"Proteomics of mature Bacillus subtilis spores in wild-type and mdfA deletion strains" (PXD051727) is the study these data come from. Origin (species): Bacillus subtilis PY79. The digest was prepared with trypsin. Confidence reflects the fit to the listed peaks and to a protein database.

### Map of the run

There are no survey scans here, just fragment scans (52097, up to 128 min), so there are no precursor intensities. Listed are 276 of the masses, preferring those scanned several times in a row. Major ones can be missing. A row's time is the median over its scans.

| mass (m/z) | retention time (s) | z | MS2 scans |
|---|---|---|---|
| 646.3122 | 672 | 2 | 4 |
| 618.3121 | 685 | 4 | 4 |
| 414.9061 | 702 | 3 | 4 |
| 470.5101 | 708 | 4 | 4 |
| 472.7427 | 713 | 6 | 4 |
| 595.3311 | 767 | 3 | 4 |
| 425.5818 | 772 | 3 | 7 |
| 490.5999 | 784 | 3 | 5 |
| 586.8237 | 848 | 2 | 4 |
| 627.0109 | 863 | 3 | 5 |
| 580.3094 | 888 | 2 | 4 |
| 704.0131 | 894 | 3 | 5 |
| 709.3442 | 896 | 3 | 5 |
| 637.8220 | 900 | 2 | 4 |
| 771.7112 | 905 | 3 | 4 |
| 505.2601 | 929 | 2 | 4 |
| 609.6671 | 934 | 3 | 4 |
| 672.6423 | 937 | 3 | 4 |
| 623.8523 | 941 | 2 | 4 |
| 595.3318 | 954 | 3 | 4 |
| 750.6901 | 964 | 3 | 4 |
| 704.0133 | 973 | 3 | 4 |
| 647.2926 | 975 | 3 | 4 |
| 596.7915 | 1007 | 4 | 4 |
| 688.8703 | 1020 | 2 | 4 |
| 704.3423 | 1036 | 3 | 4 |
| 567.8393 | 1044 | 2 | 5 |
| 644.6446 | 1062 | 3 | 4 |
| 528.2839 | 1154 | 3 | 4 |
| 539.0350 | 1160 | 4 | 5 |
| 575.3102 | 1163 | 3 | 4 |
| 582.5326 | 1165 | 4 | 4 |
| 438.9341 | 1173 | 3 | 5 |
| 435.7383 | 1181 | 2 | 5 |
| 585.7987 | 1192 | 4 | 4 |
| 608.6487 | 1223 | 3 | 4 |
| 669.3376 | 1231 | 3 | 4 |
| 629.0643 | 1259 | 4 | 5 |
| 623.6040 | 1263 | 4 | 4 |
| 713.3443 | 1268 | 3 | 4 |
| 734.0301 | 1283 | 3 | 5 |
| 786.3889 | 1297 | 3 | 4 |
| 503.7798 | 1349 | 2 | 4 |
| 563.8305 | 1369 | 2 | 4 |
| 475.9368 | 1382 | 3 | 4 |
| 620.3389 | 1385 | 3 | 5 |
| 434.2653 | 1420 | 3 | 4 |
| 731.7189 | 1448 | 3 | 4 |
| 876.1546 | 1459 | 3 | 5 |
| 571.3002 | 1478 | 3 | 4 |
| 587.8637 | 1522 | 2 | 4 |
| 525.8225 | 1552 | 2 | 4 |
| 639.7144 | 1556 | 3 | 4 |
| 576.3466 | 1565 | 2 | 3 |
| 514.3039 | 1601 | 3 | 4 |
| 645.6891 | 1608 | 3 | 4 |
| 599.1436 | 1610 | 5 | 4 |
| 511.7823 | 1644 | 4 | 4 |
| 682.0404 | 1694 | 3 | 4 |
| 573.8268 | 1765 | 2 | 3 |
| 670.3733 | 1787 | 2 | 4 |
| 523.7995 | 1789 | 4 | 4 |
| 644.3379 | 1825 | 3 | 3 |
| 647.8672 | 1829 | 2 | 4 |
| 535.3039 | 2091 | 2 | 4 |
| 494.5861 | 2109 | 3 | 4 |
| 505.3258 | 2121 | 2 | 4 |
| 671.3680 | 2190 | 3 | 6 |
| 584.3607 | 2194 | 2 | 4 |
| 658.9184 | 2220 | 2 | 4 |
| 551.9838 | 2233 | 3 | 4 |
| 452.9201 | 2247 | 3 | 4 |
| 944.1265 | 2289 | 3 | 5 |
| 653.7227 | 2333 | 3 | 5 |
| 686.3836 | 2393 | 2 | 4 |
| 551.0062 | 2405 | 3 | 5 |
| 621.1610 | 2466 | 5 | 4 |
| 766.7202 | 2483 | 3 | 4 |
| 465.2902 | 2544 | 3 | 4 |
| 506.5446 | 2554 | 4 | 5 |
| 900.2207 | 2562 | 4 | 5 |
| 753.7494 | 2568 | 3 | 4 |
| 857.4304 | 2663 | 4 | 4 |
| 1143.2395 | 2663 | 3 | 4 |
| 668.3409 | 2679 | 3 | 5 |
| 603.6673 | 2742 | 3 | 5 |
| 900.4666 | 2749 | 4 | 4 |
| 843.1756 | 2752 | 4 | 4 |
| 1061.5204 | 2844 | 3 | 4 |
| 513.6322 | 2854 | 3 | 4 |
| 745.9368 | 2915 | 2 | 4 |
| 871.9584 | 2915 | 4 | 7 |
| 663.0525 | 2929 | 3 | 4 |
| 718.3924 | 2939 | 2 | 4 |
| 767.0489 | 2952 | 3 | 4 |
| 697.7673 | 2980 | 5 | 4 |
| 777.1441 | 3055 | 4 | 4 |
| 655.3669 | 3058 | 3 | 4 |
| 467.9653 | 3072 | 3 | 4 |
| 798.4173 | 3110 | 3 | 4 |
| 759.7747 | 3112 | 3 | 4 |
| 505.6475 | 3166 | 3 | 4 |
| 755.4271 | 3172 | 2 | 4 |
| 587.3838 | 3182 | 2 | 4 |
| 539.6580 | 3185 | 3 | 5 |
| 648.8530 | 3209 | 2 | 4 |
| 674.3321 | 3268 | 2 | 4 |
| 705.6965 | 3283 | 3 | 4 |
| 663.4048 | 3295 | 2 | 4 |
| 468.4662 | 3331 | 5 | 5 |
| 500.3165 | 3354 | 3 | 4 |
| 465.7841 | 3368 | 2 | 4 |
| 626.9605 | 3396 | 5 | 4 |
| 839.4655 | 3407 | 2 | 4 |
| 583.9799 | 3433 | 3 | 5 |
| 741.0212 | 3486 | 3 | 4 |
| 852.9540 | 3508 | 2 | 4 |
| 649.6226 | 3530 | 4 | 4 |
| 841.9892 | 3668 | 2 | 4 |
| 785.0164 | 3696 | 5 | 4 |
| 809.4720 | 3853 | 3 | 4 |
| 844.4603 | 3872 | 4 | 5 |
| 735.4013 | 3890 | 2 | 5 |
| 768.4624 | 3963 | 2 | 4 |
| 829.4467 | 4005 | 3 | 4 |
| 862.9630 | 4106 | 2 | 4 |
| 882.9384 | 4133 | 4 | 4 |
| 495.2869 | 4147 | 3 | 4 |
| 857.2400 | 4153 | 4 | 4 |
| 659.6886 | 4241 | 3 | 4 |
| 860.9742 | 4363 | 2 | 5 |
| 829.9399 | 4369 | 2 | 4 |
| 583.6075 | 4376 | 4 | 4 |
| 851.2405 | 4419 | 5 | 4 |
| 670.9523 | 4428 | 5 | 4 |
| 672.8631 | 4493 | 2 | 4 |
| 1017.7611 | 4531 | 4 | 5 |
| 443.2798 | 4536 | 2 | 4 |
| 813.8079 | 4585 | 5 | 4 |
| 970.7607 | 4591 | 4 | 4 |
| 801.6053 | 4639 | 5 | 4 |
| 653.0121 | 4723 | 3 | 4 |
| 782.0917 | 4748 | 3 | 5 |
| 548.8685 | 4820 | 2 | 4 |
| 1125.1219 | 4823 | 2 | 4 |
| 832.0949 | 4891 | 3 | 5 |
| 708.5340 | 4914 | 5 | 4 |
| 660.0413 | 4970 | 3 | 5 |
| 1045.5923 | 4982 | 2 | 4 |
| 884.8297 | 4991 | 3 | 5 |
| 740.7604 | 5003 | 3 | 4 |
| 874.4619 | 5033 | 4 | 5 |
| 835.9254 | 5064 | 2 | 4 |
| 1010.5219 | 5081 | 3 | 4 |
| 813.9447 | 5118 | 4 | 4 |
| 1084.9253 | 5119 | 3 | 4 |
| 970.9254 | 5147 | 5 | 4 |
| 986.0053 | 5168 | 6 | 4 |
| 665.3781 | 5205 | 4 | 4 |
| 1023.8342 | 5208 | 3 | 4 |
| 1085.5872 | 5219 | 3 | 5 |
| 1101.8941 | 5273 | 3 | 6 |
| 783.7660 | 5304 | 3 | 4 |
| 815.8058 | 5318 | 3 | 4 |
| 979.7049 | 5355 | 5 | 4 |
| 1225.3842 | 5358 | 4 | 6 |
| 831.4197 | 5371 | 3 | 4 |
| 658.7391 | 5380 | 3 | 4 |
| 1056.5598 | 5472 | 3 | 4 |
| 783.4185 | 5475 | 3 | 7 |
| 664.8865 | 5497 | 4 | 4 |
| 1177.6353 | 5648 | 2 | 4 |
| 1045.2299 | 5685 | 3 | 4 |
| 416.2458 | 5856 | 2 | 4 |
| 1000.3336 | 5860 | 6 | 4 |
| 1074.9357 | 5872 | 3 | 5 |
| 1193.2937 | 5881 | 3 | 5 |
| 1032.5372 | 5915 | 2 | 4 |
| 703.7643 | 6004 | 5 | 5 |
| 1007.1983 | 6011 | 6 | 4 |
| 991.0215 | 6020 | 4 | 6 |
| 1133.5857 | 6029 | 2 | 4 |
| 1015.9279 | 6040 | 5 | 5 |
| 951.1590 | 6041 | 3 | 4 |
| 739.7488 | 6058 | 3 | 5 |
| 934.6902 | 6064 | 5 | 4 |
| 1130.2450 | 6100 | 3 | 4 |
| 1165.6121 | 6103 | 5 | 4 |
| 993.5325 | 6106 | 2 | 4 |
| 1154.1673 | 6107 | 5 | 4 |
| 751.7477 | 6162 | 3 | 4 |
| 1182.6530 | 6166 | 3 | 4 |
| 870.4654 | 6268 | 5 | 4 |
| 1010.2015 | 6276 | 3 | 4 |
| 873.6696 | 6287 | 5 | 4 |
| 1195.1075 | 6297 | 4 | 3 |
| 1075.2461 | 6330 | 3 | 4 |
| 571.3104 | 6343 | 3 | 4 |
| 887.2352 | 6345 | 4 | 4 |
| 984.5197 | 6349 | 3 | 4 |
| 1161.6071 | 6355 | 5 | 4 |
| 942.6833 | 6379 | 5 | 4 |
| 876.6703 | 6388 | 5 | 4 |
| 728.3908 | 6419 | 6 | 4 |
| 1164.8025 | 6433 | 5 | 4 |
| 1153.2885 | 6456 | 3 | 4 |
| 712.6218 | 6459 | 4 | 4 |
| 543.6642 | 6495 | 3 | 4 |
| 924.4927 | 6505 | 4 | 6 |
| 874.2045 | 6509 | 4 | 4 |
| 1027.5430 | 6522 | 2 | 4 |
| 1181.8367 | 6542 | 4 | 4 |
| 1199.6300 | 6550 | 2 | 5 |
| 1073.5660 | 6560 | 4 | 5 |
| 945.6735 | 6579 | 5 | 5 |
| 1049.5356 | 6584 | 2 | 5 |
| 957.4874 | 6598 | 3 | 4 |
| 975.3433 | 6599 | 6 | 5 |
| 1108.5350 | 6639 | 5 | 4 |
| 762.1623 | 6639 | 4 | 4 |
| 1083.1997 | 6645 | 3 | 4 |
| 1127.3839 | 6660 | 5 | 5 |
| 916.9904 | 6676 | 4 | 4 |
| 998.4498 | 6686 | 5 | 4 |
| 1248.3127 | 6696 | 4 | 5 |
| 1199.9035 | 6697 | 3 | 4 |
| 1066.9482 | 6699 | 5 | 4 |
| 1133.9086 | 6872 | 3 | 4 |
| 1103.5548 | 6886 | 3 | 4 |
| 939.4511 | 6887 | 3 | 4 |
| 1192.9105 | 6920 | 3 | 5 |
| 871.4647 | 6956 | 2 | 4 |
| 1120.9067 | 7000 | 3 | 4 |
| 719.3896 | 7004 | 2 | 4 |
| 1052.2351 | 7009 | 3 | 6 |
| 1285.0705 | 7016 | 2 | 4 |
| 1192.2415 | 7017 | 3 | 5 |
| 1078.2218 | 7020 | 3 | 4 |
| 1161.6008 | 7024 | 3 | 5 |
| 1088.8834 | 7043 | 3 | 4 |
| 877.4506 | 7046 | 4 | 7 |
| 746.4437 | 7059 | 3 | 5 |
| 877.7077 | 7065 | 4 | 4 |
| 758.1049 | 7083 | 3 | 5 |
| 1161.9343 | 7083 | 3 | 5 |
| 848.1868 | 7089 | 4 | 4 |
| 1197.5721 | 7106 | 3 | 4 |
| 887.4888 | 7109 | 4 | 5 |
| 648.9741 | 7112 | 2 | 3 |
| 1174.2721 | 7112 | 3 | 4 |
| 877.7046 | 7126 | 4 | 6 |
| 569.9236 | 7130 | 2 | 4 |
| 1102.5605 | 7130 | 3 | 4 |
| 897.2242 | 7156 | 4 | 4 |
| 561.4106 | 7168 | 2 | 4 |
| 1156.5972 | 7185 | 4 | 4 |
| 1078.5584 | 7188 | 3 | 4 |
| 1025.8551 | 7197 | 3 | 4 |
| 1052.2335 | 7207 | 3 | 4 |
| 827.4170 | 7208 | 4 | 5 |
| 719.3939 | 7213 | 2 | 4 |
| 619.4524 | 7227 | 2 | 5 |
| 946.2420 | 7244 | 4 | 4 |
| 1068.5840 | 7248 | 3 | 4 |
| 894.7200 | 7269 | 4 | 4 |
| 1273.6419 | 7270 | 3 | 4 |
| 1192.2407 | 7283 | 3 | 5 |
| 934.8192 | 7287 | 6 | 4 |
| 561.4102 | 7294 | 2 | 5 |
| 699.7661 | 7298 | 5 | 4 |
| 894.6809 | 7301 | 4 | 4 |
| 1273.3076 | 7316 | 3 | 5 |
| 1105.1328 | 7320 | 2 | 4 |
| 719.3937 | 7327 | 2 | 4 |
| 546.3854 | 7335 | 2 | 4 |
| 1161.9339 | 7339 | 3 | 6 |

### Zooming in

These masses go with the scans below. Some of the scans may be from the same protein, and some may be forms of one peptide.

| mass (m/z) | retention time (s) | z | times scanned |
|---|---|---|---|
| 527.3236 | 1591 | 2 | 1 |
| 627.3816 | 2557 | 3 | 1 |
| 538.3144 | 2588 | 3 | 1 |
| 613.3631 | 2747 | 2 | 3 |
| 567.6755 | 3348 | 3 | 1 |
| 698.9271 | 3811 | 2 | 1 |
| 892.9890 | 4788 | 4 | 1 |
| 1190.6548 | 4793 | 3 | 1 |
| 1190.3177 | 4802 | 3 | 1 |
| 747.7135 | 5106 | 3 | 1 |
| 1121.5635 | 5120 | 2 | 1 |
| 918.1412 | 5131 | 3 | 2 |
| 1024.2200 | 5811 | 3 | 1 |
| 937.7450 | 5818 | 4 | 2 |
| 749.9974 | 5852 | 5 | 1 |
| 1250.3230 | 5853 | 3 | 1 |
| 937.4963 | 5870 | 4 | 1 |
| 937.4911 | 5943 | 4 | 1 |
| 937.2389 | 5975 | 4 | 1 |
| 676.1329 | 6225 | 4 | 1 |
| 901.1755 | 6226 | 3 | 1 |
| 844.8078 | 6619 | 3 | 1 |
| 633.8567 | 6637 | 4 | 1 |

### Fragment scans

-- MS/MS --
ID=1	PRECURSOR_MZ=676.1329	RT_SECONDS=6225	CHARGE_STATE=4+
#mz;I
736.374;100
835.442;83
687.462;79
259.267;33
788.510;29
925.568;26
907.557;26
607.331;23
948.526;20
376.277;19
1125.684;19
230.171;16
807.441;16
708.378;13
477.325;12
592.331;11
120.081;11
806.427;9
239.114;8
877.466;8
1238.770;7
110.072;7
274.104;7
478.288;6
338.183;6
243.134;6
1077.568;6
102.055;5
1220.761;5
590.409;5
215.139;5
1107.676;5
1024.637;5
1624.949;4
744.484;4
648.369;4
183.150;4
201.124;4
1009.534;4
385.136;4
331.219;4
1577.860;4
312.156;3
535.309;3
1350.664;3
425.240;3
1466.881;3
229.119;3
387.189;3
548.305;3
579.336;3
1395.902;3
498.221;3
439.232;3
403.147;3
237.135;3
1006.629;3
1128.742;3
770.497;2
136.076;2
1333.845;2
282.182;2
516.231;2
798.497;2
Suggested sequence: (tmt)-TFEEVLESADIITVHTPLTK(tmt)
Confidence: 99%
Other contenders: -
Protein: D-3-phosphoglycerate dehydrogenase (serA, P35136)
Annotated peaks:
mz,ion
376.277,y1 +K(tmt)
477.325,y2 +T
590.409,y3 +L
687.462,y4 +P
788.510,y5 +T
925.568,y6 +H
1024.637,y7 +V
1125.684,y8 +T
1238.770,y9 +I
1466.881,y11 +DI
1624.949,y13 +SA
331.219,b1 +(tmt)-T
478.288,b2 +F
607.331,b3 +E
736.374,b4 +E
835.442,b5 +V
948.526,b6 +L
1077.568,b7 +E
1350.664,b10 +SAD
770.497,y5-H2O
907.557,y6-H2O
1006.629,y7-H2O
1107.676,y8-H2O
1220.761,y9-H2O
1333.845,y10-H2O
579.336,a3
708.378,a4
201.124,int TV
215.139,int IT
229.119,int EV
237.135,int VH
239.114,int HT
243.134,int LE
274.104,int SAD
338.183,int TVH
387.189,int SADI
403.147,int ESAD
439.232,int TVHT
102.055,imm. E
110.072,imm. H
120.081,imm. F
230.171,whole tag

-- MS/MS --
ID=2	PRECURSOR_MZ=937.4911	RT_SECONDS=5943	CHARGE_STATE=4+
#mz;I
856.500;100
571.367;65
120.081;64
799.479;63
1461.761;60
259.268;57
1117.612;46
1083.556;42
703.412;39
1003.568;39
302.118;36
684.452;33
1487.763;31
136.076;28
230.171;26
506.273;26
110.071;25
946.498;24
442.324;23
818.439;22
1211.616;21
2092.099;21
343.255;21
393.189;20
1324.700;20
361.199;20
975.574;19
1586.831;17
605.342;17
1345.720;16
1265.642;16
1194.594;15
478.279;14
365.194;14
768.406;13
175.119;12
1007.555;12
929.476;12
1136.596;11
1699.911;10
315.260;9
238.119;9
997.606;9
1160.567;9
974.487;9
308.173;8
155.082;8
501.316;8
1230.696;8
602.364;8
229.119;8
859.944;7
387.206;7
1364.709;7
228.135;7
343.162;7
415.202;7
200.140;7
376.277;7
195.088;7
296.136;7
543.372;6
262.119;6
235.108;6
Suggested sequence: (tmt)-IVEIN(deam)GFNIDFYPTGHLVYIQHQDTTGVIGR
Confidence: 99%
Other contenders: -
Protein: D-3-phosphoglycerate dehydrogenase (serA, P35136)
Annotated peaks:
mz,ion
175.119,y1 +R
501.316,y5
602.364,y6 +T
703.412,y7 +T
818.439,y8 +D
946.498,y9 +Q
1083.556,y10 +H
1211.616,y11 +Q
1324.700,y12 +I
1487.763,y13 +Y
1586.831,y14 +V
1699.911,y15 +L
2092.099,y19
343.255,b1 +(tmt)-I
442.324,b2 +V
571.367,b3 +E
684.452,b4 +I
799.479,b5 +N(deam)
856.500,b6 +G
1003.568,b7 +F
1117.612,b8 +N
1230.696,b9 +I
1345.720,b10 +D
929.476,y9-NH3
1194.594,y11-NH3
315.260,a1
543.372,a3
975.574,a7
195.088,int GH
200.140,int NI-CO
228.135,int NI
229.119,int VE
262.119,int FN
296.136,int TGH
308.173,int GHL
343.162,int NID
393.189,int PTGH
506.273,int PTGHL
605.342,int PTGHLV
110.071,imm. H
120.081,imm. F
136.076,imm. Y
230.171,whole tag

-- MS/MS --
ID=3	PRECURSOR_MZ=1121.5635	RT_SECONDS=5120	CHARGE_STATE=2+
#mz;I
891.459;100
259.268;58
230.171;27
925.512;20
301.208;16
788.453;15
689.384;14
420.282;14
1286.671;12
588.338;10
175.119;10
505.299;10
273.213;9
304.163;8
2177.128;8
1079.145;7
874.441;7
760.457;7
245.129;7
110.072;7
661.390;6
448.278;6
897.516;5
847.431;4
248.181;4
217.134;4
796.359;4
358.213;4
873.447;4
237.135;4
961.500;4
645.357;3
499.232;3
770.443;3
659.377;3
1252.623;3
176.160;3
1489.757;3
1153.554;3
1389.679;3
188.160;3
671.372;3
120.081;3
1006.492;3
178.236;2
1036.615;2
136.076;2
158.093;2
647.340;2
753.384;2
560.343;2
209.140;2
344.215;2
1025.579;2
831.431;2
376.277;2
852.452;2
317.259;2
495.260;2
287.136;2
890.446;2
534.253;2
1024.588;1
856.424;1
Suggested sequence: (tmt)-AFGM(ox)TVHVFDPFLTEER at M+1
Confidence: 99%
Other contenders: -
Protein: D-3-phosphoglycerate dehydrogenase (serA, P35136)
Annotated peaks:
mz,ion
175.119,y1 +R
304.163,y2 +E
534.253,y4 +TE
647.340,y5 +L
891.459,y7 +PF
1006.492,y8 +D
1153.554,y9 +F
1252.623,y10 +V
1389.679,y11 +H
301.208,b1 +(tmt)-A
448.278,b2 +F
505.299,b3 +G
753.384,b5 +M(ox)T
852.452,b6 +V
158.093,y1-NH3
287.136,y2-NH3
873.447,y7-H2O
874.441,y7-NH3
588.338,b4-CH4SO
689.384,b5-CH4SO
788.453,b6-CH4SO
925.512,b7-CH4SO
1024.588,b8-CH4SO
1286.671,b10-CH4SO
273.213,a1
420.282,a2
209.140,int VH-CO
217.134,int PF-CO
237.135,int VH
245.129,int PF
358.213,int PFL
499.232,int HVFD
110.072,imm. H
120.081,imm. F
230.171,whole tag

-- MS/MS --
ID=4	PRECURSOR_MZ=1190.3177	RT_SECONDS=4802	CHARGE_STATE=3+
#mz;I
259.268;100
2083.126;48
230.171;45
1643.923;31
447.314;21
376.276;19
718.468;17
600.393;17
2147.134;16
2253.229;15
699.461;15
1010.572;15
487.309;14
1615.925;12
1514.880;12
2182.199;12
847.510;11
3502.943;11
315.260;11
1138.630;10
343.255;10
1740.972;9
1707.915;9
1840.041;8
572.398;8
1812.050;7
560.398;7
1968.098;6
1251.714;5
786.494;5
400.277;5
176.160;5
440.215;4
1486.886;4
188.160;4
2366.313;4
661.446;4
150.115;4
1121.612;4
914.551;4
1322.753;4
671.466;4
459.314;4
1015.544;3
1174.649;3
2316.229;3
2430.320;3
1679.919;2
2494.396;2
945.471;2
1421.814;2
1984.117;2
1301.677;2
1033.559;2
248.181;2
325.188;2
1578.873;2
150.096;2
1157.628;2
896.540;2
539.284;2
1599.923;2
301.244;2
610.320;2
Suggested sequence: (tmt)-IGSLVSQC(cam)M(ox)K(tmt)EPVQDVAIQYEGTIAK(tmt) at M+1
Confidence: 99%
Other contenders: -
Protein: D-3-phosphoglycerate dehydrogenase (serA, P35136)
Annotated peaks:
mz,ion
376.276,y1 +K(tmt)
447.314,y2 +A
560.398,y3 +I
661.446,y4 +T
718.468,y5 +G
847.510,y6 +E
1010.572,y7 +Y
1138.630,y8 +Q
1251.714,y9 +I
1322.753,y10 +A
1421.814,y11 +V
343.255,b1 +(tmt)-I
400.277,b2 +G
487.309,b3 +S
600.393,b4 +L
699.461,b5 +V
786.494,b6 +S
914.551,b7 +Q
1578.873,b10 +C(cam)M(ox)K(tmt)
1707.915,b11 +E
2147.134,b15
2430.320,b18 +VAI
1121.612,y8-NH3
896.540,b7-H2O
1157.628,b9-CH4SO
1514.880,b10-CH4SO
1643.923,b11-CH4SO
1740.972,b12-CH4SO
1840.041,b13-CH4SO
1968.098,b14-CH4SO
2083.126,b15-CH4SO
2182.199,b16-CH4SO
2253.229,b17-CH4SO
2366.313,b18-CH4SO
315.260,a1
459.314,a3
572.398,a4
671.466,a5
1679.919,a11
325.188,int PVQ
440.215,int PVQD
539.284,int PVQDV
610.320,int PVQDVA
230.171,whole tag

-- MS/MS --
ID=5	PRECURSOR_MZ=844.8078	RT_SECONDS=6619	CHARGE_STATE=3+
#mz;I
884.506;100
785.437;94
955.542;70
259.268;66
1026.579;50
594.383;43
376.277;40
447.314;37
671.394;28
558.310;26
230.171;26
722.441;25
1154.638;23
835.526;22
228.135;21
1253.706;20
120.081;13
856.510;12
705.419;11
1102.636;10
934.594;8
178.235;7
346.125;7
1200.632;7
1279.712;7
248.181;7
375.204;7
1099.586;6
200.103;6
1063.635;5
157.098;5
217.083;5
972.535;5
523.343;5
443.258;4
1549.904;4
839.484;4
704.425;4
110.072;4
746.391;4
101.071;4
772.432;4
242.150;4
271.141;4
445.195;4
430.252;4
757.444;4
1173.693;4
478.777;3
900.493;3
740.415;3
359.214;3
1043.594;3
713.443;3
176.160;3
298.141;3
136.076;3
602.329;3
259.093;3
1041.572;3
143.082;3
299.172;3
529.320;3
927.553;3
Suggested sequence: (tmt)-EAQLNVAAQVSEEVLQFAK(tmt)
Confidence: 99%
Other contenders: -
Protein: D-3-phosphoglycerate dehydrogenase (serA, P35136)
Annotated peaks:
mz,ion
376.277,y1 +K(tmt)
447.314,y2 +A
594.383,y3 +F
722.441,y4 +Q
835.526,y5 +L
934.594,y6 +V
1063.635,y7 +E
1279.712,y9 +SE
359.214,b1 +(tmt)-E
430.252,b2 +A
558.310,b3 +Q
671.394,b4 +L
785.437,b5 +N
884.506,b6 +V
955.542,b7 +A
1026.579,b8 +A
1154.638,b9 +Q
1253.706,b10 +V
705.419,y4-NH3
757.444,a5
856.510,a6
927.553,a7
143.082,int AA
200.103,int AQ
217.083,int SE
228.135,int LN
242.150,int QL
259.093,int EE
271.141,int AAQ
299.172,int AQV
346.125,int SEE
445.195,int VSEE
101.071,imm. Q
120.081,imm. F
230.171,whole tag

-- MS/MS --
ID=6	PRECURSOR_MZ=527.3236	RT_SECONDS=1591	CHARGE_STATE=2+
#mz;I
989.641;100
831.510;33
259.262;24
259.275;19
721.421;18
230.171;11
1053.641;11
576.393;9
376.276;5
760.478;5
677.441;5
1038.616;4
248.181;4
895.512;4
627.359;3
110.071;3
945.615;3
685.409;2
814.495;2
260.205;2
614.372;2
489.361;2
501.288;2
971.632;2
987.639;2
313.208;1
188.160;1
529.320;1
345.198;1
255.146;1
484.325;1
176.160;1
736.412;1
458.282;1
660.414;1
Suggested sequence: not identified

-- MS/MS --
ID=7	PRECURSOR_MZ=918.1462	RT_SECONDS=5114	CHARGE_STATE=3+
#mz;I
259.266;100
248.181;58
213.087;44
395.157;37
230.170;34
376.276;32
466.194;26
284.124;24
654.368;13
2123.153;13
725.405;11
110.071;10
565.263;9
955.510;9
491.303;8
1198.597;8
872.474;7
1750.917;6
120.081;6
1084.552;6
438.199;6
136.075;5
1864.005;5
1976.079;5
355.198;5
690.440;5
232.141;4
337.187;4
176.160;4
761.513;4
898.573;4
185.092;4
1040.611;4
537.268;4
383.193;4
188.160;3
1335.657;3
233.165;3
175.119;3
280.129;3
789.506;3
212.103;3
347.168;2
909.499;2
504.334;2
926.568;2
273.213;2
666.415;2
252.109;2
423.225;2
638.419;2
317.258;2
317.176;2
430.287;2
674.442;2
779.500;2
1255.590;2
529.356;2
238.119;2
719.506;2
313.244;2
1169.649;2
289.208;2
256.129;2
Suggested sequence: no reliable match

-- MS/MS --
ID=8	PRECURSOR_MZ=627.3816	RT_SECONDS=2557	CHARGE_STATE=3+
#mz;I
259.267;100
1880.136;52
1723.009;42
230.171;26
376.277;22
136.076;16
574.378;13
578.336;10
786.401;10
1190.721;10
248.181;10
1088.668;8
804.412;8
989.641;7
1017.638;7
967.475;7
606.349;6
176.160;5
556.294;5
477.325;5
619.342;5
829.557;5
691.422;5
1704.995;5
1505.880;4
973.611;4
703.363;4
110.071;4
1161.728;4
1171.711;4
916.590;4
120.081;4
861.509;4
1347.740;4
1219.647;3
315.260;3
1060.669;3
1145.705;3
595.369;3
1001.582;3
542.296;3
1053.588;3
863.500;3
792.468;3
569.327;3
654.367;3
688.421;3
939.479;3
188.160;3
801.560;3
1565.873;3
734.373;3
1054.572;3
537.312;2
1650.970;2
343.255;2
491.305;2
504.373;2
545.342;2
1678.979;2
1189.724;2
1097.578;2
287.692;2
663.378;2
Suggested sequence: (tmt)-LK(tmt)ESTATISDK(tmt)
Confidence: 99%
Other contenders: -
Protein: Uncharacterized protein YhgE (yhgE, P32399)
Annotated peaks:
mz,ion
376.277,y1 +K(tmt)
491.305,y2 +D
578.336,y3 +S
691.422,y4 +I
792.468,y5 +T
863.500,y6 +A
343.255,b1 +(tmt)-L
829.557,b3 +K(tmt)E
916.590,b4 +S
1017.638,b5 +T
1088.668,b6 +A
1189.724,b7 +T
595.369,b7 2+
1171.711,b7-H2O
315.260,a1
801.560,a3
989.641,a5
1161.728,a7
1880.136,p
230.171,whole tag

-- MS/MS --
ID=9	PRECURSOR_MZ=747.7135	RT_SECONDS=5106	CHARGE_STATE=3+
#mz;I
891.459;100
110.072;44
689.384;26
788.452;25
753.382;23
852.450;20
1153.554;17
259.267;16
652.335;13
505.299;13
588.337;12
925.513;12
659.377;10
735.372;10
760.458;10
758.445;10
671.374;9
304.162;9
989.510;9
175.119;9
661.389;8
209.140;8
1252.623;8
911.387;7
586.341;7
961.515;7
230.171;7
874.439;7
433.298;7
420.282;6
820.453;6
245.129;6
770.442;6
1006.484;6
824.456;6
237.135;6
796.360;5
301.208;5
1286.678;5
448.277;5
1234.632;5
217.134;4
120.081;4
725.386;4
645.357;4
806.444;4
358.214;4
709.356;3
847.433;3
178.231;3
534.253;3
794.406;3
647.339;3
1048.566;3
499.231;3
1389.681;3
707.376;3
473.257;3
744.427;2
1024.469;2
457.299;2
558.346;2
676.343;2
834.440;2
Suggested sequence: (tmt)-AFGM(ox)TVHVFDPFLTEER
Confidence: 99%
Other contenders: -
Protein: D-3-phosphoglycerate dehydrogenase (serA, P35136)
Annotated peaks:
mz,ion
175.119,y1 +R
304.162,y2 +E
534.253,y4 +TE
647.339,y5 +L
794.406,y6 +F
891.459,y7 +P
1006.484,y8 +D
1153.554,y9 +F
1252.623,y10 +V
1389.681,y11 +H
301.208,b1 +(tmt)-A
448.277,b2 +F
505.299,b3 +G
652.335,b4 +M(ox)
753.382,b5 +T
852.450,b6 +V
989.510,b7 +H
874.439,y7-NH3
689.384,b5-CH4SO
735.372,b5-H2O
788.452,b6-CH4SO
834.440,b6-H2O
925.513,b7-CH4SO
1286.678,b10-CH4SO
420.282,a2
725.386,a5
824.456,a6
961.515,a7
209.140,int VH-CO
217.134,int PF-CO
237.135,int VH
245.129,int PF
358.214,int PFL
499.231,int HVFD
110.072,imm. H
120.081,imm. F
230.171,whole tag
Probable second peptide in the scan: (tmt)-NIMAVPTVYLNGESFGSGR [z=3] - b2 457.299, b3 588.337, b4 659.377, b5 758.445, y8 796.360

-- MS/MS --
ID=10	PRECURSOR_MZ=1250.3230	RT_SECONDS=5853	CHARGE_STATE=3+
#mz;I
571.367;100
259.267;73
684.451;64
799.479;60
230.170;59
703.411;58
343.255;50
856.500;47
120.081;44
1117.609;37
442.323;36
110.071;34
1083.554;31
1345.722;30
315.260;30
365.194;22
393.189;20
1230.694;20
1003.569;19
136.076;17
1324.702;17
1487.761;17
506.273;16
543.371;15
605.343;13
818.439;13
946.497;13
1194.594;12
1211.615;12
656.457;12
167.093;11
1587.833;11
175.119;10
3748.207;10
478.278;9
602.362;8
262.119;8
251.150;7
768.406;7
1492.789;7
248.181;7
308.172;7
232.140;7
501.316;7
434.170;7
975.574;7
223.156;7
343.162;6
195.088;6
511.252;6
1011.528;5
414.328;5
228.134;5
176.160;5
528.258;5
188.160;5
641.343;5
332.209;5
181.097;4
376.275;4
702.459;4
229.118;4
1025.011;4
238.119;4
Suggested sequence: (tmt)-IVEIN(deam)GFNIDFYPTGHLVYIQHQDTTGVIGR at M+2
Confidence: 90%
Other contenders: -
Protein: D-3-phosphoglycerate dehydrogenase (serA, P35136)
Annotated peaks:
mz,ion
175.119,y1 +R
232.140,y2 +G
501.316,y5 +GVI
602.362,y6 +T
703.411,y7 +T
818.439,y8 +D
946.497,y9 +Q
1083.554,y10 +H
1211.615,y11 +Q
1324.702,y12 +I
1487.761,y13 +Y
343.255,b1 +(tmt)-I
442.323,b2 +V
571.367,b3 +E
684.451,b4 +I
799.479,b5 +N(deam)
856.500,b6 +G
1003.569,b7 +F
1117.609,b8 +N
1230.694,b9 +I
1345.722,b10 +D
1492.789,b11 +F
1194.594,y11-NH3
315.260,a1
414.328,a2
543.371,a3
656.457,a4
975.574,a7
167.093,int GH-CO
195.088,int GH
223.156,int HL-CO
228.134,int NI
229.118,int VE
251.150,int HL
262.119,int FN
308.172,int GHL
343.162,int NID
393.189,int PTGH
434.170,int N(deam)GFN
506.273,int PTGHL
605.343,int PTGHLV
110.071,imm. H
120.081,imm. F
136.076,imm. Y
230.170,whole tag

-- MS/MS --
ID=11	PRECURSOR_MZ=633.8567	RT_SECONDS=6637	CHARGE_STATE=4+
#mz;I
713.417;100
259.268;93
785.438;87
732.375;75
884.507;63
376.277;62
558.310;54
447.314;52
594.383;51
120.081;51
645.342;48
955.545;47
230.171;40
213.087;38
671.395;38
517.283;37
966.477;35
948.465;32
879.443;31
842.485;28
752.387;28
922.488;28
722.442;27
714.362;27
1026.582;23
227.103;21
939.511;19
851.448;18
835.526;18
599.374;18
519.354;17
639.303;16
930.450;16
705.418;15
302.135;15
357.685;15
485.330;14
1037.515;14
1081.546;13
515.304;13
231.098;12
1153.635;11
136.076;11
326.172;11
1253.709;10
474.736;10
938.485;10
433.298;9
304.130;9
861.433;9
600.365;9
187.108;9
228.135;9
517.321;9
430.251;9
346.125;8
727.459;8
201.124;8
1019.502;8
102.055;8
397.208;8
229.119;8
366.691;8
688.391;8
The same neutral mass as scan 5, in a different charge state and at about the same time. Shared peaks include that scan's b7, b8, b10, y1, y2, y3, y4 and y5.
Suggested sequence: (tmt)-EAQLNVAAQVSEEVLQFAK(tmt)
Confidence: 99%
Other contenders: -
Protein: D-3-phosphoglycerate dehydrogenase (serA, P35136)
Annotated peaks:
mz,ion
376.277,y1 +K(tmt)
447.314,y2 +A
594.383,y3 +F
722.442,y4 +Q
835.526,y5 +L
430.251,b2 +(tmt)-EA
558.310,b3 +Q
671.395,b4 +L
785.438,b5 +N
884.507,b6 +V
955.545,b7 +A
1026.582,b8 +A
1253.709,b10 +QV
705.418,y4-NH3
346.125,int SEE
102.055,imm. E
120.081,imm. F
230.171,whole tag

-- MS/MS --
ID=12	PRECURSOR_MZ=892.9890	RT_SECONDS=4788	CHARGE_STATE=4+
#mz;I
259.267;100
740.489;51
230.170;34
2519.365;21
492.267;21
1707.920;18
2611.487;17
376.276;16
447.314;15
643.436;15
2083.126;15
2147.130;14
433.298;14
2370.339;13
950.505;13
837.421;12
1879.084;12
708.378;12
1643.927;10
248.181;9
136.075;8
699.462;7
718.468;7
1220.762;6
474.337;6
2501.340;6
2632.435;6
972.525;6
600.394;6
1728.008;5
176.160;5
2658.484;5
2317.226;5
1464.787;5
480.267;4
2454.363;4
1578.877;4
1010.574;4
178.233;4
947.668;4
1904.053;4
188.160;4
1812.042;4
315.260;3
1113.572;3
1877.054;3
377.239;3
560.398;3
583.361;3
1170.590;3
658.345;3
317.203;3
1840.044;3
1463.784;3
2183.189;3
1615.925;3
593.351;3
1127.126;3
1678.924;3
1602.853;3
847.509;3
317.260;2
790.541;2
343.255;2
Suggested sequence: (tmt)-IGSLVSQC(cam)M(ox)K(tmt)EPVQDVAIQYEGTIAK(tmt) at M+1
Confidence: 95%
Other contenders: -
Protein: D-3-phosphoglycerate dehydrogenase (serA, P35136)
Annotated peaks:
mz,ion
376.276,y1 +K(tmt)
447.314,y2 +A
560.398,y3 +I
718.468,y5 +GT
847.509,y6 +E
1010.574,y7 +Y
343.255,b1 +(tmt)-I
600.394,b4 +GSL
699.462,b5 +V
1578.877,b10
1707.920,b11 +E
1904.053,b13 +PV
2147.130,b15 +QD
2317.226,b17 +VA
643.436,y4-H2O
1643.927,b11-CH4SO
1840.044,b13-CH4SO
2083.126,b15-CH4SO
315.260,a1
136.075,imm. Y
230.170,whole tag

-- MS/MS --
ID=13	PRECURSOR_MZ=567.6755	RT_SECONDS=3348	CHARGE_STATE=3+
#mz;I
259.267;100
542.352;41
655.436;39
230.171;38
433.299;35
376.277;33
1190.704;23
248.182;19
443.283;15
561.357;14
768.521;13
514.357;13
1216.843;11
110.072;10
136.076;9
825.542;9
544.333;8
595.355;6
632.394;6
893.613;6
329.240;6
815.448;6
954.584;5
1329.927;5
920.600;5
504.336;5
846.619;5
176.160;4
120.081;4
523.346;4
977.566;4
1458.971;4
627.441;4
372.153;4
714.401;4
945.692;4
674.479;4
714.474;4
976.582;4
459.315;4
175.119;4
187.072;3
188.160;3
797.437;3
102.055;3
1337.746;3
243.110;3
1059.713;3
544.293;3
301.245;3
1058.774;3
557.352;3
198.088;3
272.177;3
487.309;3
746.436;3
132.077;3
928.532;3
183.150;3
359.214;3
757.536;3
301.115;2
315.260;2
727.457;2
Suggested sequence: (tmt)-VNVIIGENAQGK(tmt) at M+1
Confidence: 99%
Other contenders: -
Protein: DNA replication and repair protein RecF (recF, P05651)
Annotated peaks:
mz,ion
376.277,y1 +K(tmt)
433.299,y2 +G
561.357,y3 +Q
632.394,y4 +A
746.436,y5 +N
329.240,b1 +(tmt)-V
443.283,b2 +N
542.352,b3 +V
655.436,b4 +I
768.521,b5 +I
825.542,b6 +G
954.584,b7 +E
544.333,y3-NH3
301.245,a1
514.357,a3
627.441,a4
187.072,int GE
301.115,int GEN
372.153,int GENA
102.055,imm. E
230.171,whole tag

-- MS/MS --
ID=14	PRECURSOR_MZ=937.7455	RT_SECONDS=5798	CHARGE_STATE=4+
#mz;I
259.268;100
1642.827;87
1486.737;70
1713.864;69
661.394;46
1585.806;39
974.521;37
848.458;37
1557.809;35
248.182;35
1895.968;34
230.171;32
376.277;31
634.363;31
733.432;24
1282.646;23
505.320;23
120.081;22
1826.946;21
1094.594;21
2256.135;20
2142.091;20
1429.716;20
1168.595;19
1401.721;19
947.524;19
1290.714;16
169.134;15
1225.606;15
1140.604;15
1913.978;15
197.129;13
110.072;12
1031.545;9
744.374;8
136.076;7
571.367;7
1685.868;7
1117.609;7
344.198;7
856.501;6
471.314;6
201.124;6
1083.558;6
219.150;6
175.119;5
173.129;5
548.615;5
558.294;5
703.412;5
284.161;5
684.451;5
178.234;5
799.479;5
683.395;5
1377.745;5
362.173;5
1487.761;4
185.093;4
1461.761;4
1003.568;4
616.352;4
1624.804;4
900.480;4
Suggested sequence: (tmt)-IVEIN(deam)GFNIDFYPTGHLVYIQHQDTTGVIGR at M+1
Confidence: 50%
Other contenders: -
Protein: D-3-phosphoglycerate dehydrogenase (serA, P35136), if the peptide is right
Annotated peaks:
mz,ion
175.119,y1 +R
703.412,y7
1083.558,y10 +HQD
1487.761,y13 +YIQ
571.367,b3 +(tmt)-IVE
684.451,b4 +I
799.479,b5 +N(deam)
856.501,b6 +G
1003.568,b7 +F
1117.609,b8 +N
110.072,imm. H
120.081,imm. F
136.076,imm. Y
230.171,whole tag

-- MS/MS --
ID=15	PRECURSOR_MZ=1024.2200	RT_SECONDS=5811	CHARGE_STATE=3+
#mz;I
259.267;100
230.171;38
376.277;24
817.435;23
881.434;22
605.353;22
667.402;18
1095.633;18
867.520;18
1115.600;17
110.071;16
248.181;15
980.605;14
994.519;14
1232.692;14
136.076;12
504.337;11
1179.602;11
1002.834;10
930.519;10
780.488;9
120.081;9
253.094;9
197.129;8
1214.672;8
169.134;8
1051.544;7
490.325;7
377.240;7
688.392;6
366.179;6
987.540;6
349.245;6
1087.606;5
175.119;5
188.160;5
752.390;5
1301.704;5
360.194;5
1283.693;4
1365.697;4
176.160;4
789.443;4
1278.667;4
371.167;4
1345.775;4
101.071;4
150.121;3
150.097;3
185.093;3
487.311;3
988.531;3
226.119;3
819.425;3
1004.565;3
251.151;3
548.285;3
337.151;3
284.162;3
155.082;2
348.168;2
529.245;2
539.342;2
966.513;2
Suggested sequence: (tmt)-FLDM(ox)EIGQVSPVYLHDLSLYQK(tmt) at M+1
Confidence: 99%
Other contenders: -
Protein: DNA replication and repair protein RecF (recF, P05651)
Annotated peaks:
mz,ion
376.277,y1 +K(tmt)
504.337,y2 +Q
667.402,y3 +Y
780.488,y4 +L
867.520,y5 +S
980.605,y6 +L
1095.633,y7 +D
1232.692,y8 +H
1345.775,y9 +L
377.240,b1 +(tmt)-F
490.325,b2 +L
605.353,b3 +D
752.390,b4 +M(ox)
881.434,b5 +E
994.519,b6 +I
1051.544,b7 +G
1179.602,b8 +Q
1278.667,b9 +V
1365.697,b10 +S
487.311,y2-NH3
1214.672,y8-H2O
688.392,b4-CH4SO
817.435,b5-CH4SO
930.519,b6-CH4SO
987.540,b7-CH4SO
1115.600,b8-CH4SO
1301.704,b10-CH4SO
349.245,a1
169.134,int PV-CO
185.093,int SP
197.129,int PV
251.151,int LH
253.094,int HD
284.162,int VSP
360.194,int PVY
366.179,int LHD
529.245,int YLHD
101.071,imm. Q
110.071,imm. H
120.081,imm. F
136.076,imm. Y
230.171,whole tag

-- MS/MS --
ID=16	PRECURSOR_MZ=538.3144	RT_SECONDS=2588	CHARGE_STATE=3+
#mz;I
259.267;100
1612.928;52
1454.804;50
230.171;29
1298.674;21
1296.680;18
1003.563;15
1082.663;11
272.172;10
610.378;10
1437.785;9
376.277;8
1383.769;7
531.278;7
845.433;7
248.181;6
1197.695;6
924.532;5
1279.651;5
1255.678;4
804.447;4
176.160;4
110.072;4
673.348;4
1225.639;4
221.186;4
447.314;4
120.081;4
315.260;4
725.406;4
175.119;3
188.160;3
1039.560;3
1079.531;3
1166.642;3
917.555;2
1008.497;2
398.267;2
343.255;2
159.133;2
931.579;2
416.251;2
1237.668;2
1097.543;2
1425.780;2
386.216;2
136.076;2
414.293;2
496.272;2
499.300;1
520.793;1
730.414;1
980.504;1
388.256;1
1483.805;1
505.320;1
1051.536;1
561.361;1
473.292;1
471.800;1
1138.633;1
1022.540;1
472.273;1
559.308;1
Suggested sequence: (tmt)-WDK(tmt)DYAK(tmt)
Confidence: 99%
Other contenders: -
Protein: DNA replication and repair protein RecF (recF, P05651)
Annotated peaks:
mz,ion
376.277,y1 +K(tmt)
447.314,y2 +A
610.378,y3 +Y
725.406,y4 +D
1082.663,y5 +K(tmt)
1197.695,y6 +D
416.251,b1 +(tmt)-W
531.278,b2 +D
1003.563,b4 +K(tmt)D
1237.668,b6 +YA
388.256,a1
1612.928,p
136.076,imm. Y
230.171,whole tag

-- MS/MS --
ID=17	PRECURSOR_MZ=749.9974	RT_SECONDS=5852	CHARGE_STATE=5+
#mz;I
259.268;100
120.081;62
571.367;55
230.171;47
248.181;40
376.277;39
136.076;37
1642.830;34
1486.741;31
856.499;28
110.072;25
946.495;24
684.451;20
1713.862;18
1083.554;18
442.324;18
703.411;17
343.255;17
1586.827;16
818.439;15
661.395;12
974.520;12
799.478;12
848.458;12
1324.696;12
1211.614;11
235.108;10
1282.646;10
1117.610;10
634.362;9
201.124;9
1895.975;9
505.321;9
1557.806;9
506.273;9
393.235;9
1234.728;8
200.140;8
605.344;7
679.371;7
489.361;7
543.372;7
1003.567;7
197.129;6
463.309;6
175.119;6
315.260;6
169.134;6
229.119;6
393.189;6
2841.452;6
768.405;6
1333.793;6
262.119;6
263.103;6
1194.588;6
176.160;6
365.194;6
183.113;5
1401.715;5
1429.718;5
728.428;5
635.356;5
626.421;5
Against scan 2, the neutral mass is about 0.98 Da lighter. Recurring here: scan 2's y1, y7, y8, y9, y10, y11, y12 and y14.
Suggested sequence: (tmt)-IVEINGFNIDFYPTGHLVYIQHQDTTGVIGR
Confidence: 90%
Other contenders: -
Protein: D-3-phosphoglycerate dehydrogenase (serA, P35136)
Annotated peaks:
mz,ion
175.119,y1 +R
703.411,y7
818.439,y8 +D
946.495,y9 +Q
1083.554,y10 +H
1211.614,y11 +Q
1324.696,y12 +I
1586.827,y14 +VY
343.255,b1 +(tmt)-I
442.324,b2 +V
571.367,b3 +E
684.451,b4 +I
1194.588,y11-NH3
1642.830,b27-H2O 2+
315.260,a1
543.372,a3
201.124,int VE-CO
229.119,int VE
235.108,int DF-CO
262.119,int FN
263.103,int DF
393.189,int PTGH
506.273,int PTGHL
605.344,int PTGHLV
110.072,imm. H
120.081,imm. F
136.076,imm. Y
230.171,whole tag

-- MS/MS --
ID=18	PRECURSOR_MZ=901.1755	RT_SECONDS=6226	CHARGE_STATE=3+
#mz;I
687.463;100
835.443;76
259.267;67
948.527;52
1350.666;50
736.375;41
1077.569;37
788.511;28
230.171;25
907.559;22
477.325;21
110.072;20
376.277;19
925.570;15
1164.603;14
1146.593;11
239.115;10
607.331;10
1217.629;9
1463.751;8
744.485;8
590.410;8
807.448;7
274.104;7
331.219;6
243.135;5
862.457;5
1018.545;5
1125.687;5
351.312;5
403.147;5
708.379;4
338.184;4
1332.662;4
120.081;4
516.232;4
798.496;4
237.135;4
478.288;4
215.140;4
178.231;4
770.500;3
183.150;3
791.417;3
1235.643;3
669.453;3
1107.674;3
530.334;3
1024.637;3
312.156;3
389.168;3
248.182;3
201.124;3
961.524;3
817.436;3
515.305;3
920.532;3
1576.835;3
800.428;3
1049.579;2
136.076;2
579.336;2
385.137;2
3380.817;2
The same neutral mass as scan 1, at another charge and at about the same time. The peaks in common include scan 1's y1, y2, y3, y4, y5, y6, y7 and y8.
Suggested sequence: (tmt)-TFEEVLESADIITVHTPLTK(tmt)
Confidence: 99%
Other contenders: -
Protein: D-3-phosphoglycerate dehydrogenase (serA, P35136)
Annotated peaks:
mz,ion
376.277,y1 +K(tmt)
477.325,y2 +T
590.410,y3 +L
687.463,y4 +P
788.511,y5 +T
925.570,y6 +H
1024.637,y7 +V
1125.687,y8 +T
331.219,b1 +(tmt)-T
478.288,b2 +F
607.331,b3 +E
736.375,b4 +E
835.443,b5 +V
948.527,b6 +L
1077.569,b7 +E
1164.603,b8 +S
1235.643,b9 +A
1350.666,b10 +D
1463.751,b11 +I
1576.835,b12 +I
669.453,y4-H2O
770.500,y5-H2O
907.559,y6-H2O
1107.674,y8-H2O
817.436,b5-H2O
1146.593,b8-H2O
1217.629,b9-H2O
1332.662,b10-H2O
579.336,a3
708.379,a4
807.448,a5
920.532,a6
1049.579,a7
201.124,int TV
215.140,int IT
237.135,int VH
239.115,int HT
243.135,int LE
274.104,int SAD
338.184,int TVH
403.147,int ESAD
110.072,imm. H
120.081,imm. F
230.171,whole tag

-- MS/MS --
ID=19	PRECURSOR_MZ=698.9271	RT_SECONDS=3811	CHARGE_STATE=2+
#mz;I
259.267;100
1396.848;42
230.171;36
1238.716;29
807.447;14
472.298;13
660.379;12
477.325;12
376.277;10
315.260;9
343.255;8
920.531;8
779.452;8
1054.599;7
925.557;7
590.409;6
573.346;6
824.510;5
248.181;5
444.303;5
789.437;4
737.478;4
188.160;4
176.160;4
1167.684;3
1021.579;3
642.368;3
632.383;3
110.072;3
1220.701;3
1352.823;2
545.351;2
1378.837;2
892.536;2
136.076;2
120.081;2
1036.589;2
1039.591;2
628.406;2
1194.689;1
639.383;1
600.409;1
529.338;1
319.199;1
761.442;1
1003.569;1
Suggested sequence: (tmt)-LETSFITK(tmt)
Confidence: 99%
Other contenders: -
Protein: D-3-phosphoglycerate dehydrogenase (serA, P35136)
Annotated peaks:
mz,ion
376.277,y1 +K(tmt)
477.325,y2 +T
590.409,y3 +I
737.478,y4 +F
824.510,y5 +S
925.557,y6 +T
1054.599,y7 +E
343.255,b1 +(tmt)-L
472.298,b2 +E
573.346,b3 +T
660.379,b4 +S
807.447,b5 +F
920.531,b6 +I
1021.579,b7 +T
1036.589,y7-H2O
642.368,b4-H2O
789.437,b5-H2O
1003.569,b7-H2O
315.260,a1
444.303,a2
545.351,a3
632.383,a4
779.452,a5
892.536,a6
1396.848,p
120.081,imm. F
230.171,whole tag

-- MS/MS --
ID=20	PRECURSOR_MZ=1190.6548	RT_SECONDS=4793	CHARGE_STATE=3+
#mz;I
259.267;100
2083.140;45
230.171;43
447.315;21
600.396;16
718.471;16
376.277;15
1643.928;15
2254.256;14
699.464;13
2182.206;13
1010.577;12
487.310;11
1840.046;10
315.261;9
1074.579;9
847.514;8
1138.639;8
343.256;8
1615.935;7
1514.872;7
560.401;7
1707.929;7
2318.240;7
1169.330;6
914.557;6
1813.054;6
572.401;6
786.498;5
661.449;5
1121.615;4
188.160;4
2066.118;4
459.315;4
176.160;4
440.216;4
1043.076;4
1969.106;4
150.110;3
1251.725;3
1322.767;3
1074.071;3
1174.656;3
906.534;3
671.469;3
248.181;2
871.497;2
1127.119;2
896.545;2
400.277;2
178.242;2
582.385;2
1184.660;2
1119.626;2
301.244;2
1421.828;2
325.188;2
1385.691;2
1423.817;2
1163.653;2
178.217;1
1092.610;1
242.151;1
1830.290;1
Suggested sequence: (tmt)-IGSLVSQC(cam)M(ox)K(tmt)EPVQDVAIQYEGTIAK(tmt) at M+2
Confidence: 98%
Other contenders: -
Protein: D-3-phosphoglycerate dehydrogenase (serA, P35136)
Annotated peaks:
mz,ion
376.277,y1 +K(tmt)
447.315,y2 +A
560.401,y3 +I
661.449,y4 +T
718.471,y5 +G
847.514,y6 +E
1010.577,y7 +Y
1138.639,y8 +Q
1251.725,y9 +I
1322.767,y10 +A
1421.828,y11 +V
343.256,b1 +(tmt)-I
400.277,b2 +G
487.310,b3 +S
600.396,b4 +L
699.464,b5 +V
786.498,b6 +S
914.557,b7 +Q
1074.579,b8 +C(cam)
1707.929,b11 +M(ox)K(tmt)E
1074.071,b15 2+
1121.615,y8-NH3
582.385,b4-H2O
896.545,b7-H2O
1643.928,b11-CH4SO
1840.046,b13-CH4SO
2083.140,b15-CH4SO
2182.206,b16-CH4SO
315.261,a1
459.315,a3
572.401,a4
671.469,a5
325.188,int PVQ
440.216,int PVQD
230.171,whole tag

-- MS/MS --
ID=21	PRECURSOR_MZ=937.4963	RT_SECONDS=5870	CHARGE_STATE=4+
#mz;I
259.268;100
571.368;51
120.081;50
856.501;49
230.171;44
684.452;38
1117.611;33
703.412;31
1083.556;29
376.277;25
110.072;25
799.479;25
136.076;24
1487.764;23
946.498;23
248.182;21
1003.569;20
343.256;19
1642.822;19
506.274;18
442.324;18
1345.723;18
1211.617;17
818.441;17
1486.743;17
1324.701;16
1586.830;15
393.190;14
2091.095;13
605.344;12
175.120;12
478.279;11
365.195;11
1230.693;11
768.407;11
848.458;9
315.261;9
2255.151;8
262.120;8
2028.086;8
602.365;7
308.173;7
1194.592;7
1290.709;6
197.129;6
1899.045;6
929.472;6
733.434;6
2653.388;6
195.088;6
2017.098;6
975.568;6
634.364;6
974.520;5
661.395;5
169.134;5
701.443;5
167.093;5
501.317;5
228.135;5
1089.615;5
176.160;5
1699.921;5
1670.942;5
The same precursor as scan 2. The peaks in common include scan 2's y8, y9, y10, y11, y12, y13, y14 and y15.
Suggested sequence: (tmt)-IVEIN(deam)GFNIDFYPTGHLVYIQHQDTTGVIGR
Confidence: 99%
Other contenders: -
Protein: D-3-phosphoglycerate dehydrogenase (serA, P35136)
Annotated peaks:
mz,ion
175.120,y1 +R
501.317,y5
602.365,y6 +T
703.412,y7 +T
818.441,y8 +D
946.498,y9 +Q
1083.556,y10 +H
1211.617,y11 +Q
1324.701,y12 +I
1487.764,y13 +Y
1586.830,y14 +V
1699.921,y15 +L
2255.151,y20
343.256,b1 +(tmt)-I
442.324,b2 +V
571.368,b3 +E
684.452,b4 +I
799.479,b5 +N(deam)
856.501,b6 +G
1003.569,b7 +F
1117.611,b8 +N
1230.693,b9 +I
1345.723,b10 +D
929.472,y9-NH3
1194.592,y11-NH3
315.261,a1
975.568,a7
1089.615,a8
167.093,int GH-CO
195.088,int GH
228.135,int NI
262.120,int FN
308.173,int GHL
393.190,int PTGH
506.274,int PTGHL
605.344,int PTGHLV
110.072,imm. H
120.081,imm. F
136.076,imm. Y
230.171,whole tag

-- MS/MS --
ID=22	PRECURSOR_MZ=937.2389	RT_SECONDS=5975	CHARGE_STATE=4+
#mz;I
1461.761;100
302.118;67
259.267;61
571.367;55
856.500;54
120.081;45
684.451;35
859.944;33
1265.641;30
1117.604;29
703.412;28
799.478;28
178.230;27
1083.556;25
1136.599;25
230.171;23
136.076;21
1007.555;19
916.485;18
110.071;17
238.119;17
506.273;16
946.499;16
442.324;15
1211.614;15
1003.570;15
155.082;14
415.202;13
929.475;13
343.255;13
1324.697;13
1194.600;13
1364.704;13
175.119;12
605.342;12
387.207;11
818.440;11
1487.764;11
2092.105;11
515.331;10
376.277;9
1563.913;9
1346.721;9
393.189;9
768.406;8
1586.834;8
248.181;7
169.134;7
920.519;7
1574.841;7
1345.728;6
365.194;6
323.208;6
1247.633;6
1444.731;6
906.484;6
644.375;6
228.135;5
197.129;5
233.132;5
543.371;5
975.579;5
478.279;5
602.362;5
The same neutral mass as scan 17, in a different charge state, but 2 min later. Recurring here: that scan's y1, y7, y8, y9, y10, y11, y12 and y14.
Suggested sequence: (tmt)-IVEINGFNIDFYPTGHLVYIQHQDTTGVIGR
Confidence: 90%
Other contenders: -
Protein: D-3-phosphoglycerate dehydrogenase (serA, P35136)
Annotated peaks:
mz,ion
175.119,y1 +R
602.362,y6
703.412,y7 +T
818.440,y8 +D
946.499,y9 +Q
1083.556,y10 +H
1211.614,y11 +Q
1324.697,y12 +I
1487.764,y13 +Y
1586.834,y14 +V
2092.105,y19
343.255,b1 +(tmt)-I
442.324,b2 +V
571.367,b3 +E
684.451,b4 +I
929.475,y9-NH3
1194.600,y11-NH3
543.371,a3
393.189,int PTGH
506.273,int PTGHL
605.342,int PTGHLV
110.071,imm. H
120.081,imm. F
136.076,imm. Y
230.171,whole tag

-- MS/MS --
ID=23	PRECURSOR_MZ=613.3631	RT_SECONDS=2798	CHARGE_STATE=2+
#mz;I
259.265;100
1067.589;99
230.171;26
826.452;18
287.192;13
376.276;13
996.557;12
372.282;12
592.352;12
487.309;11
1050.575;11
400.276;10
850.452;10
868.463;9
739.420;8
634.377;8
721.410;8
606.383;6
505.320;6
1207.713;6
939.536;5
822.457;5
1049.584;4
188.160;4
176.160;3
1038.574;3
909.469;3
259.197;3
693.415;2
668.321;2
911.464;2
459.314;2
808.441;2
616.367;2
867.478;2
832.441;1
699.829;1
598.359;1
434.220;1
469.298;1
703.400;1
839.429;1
Suggested sequence: (tmt)-GISFSEK(tmt)
Confidence: 99%
Other contenders: -
Protein: D-3-phosphoglycerate dehydrogenase (serA, P35136)
Annotated peaks:
mz,ion
376.276,y1 +K(tmt)
505.320,y2 +E
592.352,y3 +S
739.420,y4 +F
826.452,y5 +S
939.536,y6 +I
287.192,b1 +(tmt)-G
400.276,b2 +I
487.309,b3 +S
634.377,b4 +F
721.410,b5 +S
850.452,b6 +E
808.441,y5-H2O
469.298,b3-H2O
616.367,b4-H2O
703.400,b5-H2O
832.441,b6-H2O
259.197,a1
372.282,a2
459.314,a3
606.383,a4
693.415,a5
822.457,a6
230.171,whole tag

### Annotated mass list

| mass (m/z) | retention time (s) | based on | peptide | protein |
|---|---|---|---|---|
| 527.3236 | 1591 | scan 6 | not assigned | - |
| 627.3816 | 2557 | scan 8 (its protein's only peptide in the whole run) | (tmt)-LK(tmt)ESTATISDK(tmt) | yhgE (rests on one peptide) |
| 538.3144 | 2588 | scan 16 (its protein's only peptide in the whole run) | (tmt)-WDK(tmt)DYAK(tmt) | recF (rests on one peptide) |
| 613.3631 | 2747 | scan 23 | (tmt)-GISFSEK(tmt) | serA |
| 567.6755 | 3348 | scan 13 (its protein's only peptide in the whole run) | (tmt)-VNVIIGENAQGK(tmt) at M+1 | recF (rests on one peptide) |
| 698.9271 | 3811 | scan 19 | (tmt)-LETSFITK(tmt) | serA |
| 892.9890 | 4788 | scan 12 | (tmt)-IGSLVSQC(cam)M(ox)K(tmt)EPVQDVAIQYEGTIAK(tmt) at M+1 | serA |
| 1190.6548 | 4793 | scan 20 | (tmt)-IGSLVSQC(cam)M(ox)K(tmt)EPVQDVAIQYEGTIAK(tmt) at M+2 | serA |
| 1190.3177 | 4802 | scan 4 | (tmt)-IGSLVSQC(cam)M(ox)K(tmt)EPVQDVAIQYEGTIAK(tmt) at M+1 | serA |
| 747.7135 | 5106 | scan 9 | (tmt)-AFGM(ox)TVHVFDPFLTEER | serA |
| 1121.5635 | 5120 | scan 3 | (tmt)-AFGM(ox)TVHVFDPFLTEER at M+1 | serA |
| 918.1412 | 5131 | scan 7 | not assigned | - |
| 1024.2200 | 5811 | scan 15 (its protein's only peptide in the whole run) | (tmt)-FLDM(ox)EIGQVSPVYLHDLSLYQK(tmt) at M+1 | recF (rests on one peptide) |
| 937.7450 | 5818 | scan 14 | (tmt)-IVEIN(deam)GFNIDFYPTGHLVYIQHQDTTGVIGR at M+1 (uncertain) | serA, if the peptide is right |
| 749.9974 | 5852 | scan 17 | (tmt)-IVEINGFNIDFYPTGHLVYIQHQDTTGVIGR | serA |
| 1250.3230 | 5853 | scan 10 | (tmt)-IVEIN(deam)GFNIDFYPTGHLVYIQHQDTTGVIGR at M+2 | serA |
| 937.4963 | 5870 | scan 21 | (tmt)-IVEIN(deam)GFNIDFYPTGHLVYIQHQDTTGVIGR | serA |
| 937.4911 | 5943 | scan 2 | (tmt)-IVEIN(deam)GFNIDFYPTGHLVYIQHQDTTGVIGR | serA |
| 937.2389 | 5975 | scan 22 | (tmt)-IVEINGFNIDFYPTGHLVYIQHQDTTGVIGR | serA |
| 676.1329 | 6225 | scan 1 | (tmt)-TFEEVLESADIITVHTPLTK(tmt) | serA |
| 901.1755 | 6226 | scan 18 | (tmt)-TFEEVLESADIITVHTPLTK(tmt) | serA |
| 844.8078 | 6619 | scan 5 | (tmt)-EAQLNVAAQVSEEVLQFAK(tmt) | serA |
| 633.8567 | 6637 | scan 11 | (tmt)-EAQLNVAAQVSEEVLQFAK(tmt) | serA |

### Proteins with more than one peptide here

- Scans 1, 2, 3, 4, 5, 9, 10, 11, 12, 17, 18, 19, 20, 21, 22 and 23: 7 peptides of D-3-phosphoglycerate dehydrogenase (serA, P35136). These scans cover residues 159-175, 185-204, 283-301, 332-365, 393-399 and 436-466 of its 525 residues. Scan 14 may belong here too.
- Scans 13, 15 and 16: 3 peptides of DNA replication and repair protein RecF (recF, P05651). These scans cover residues 25-36, 63-69 and 134-155 of its 370 residues.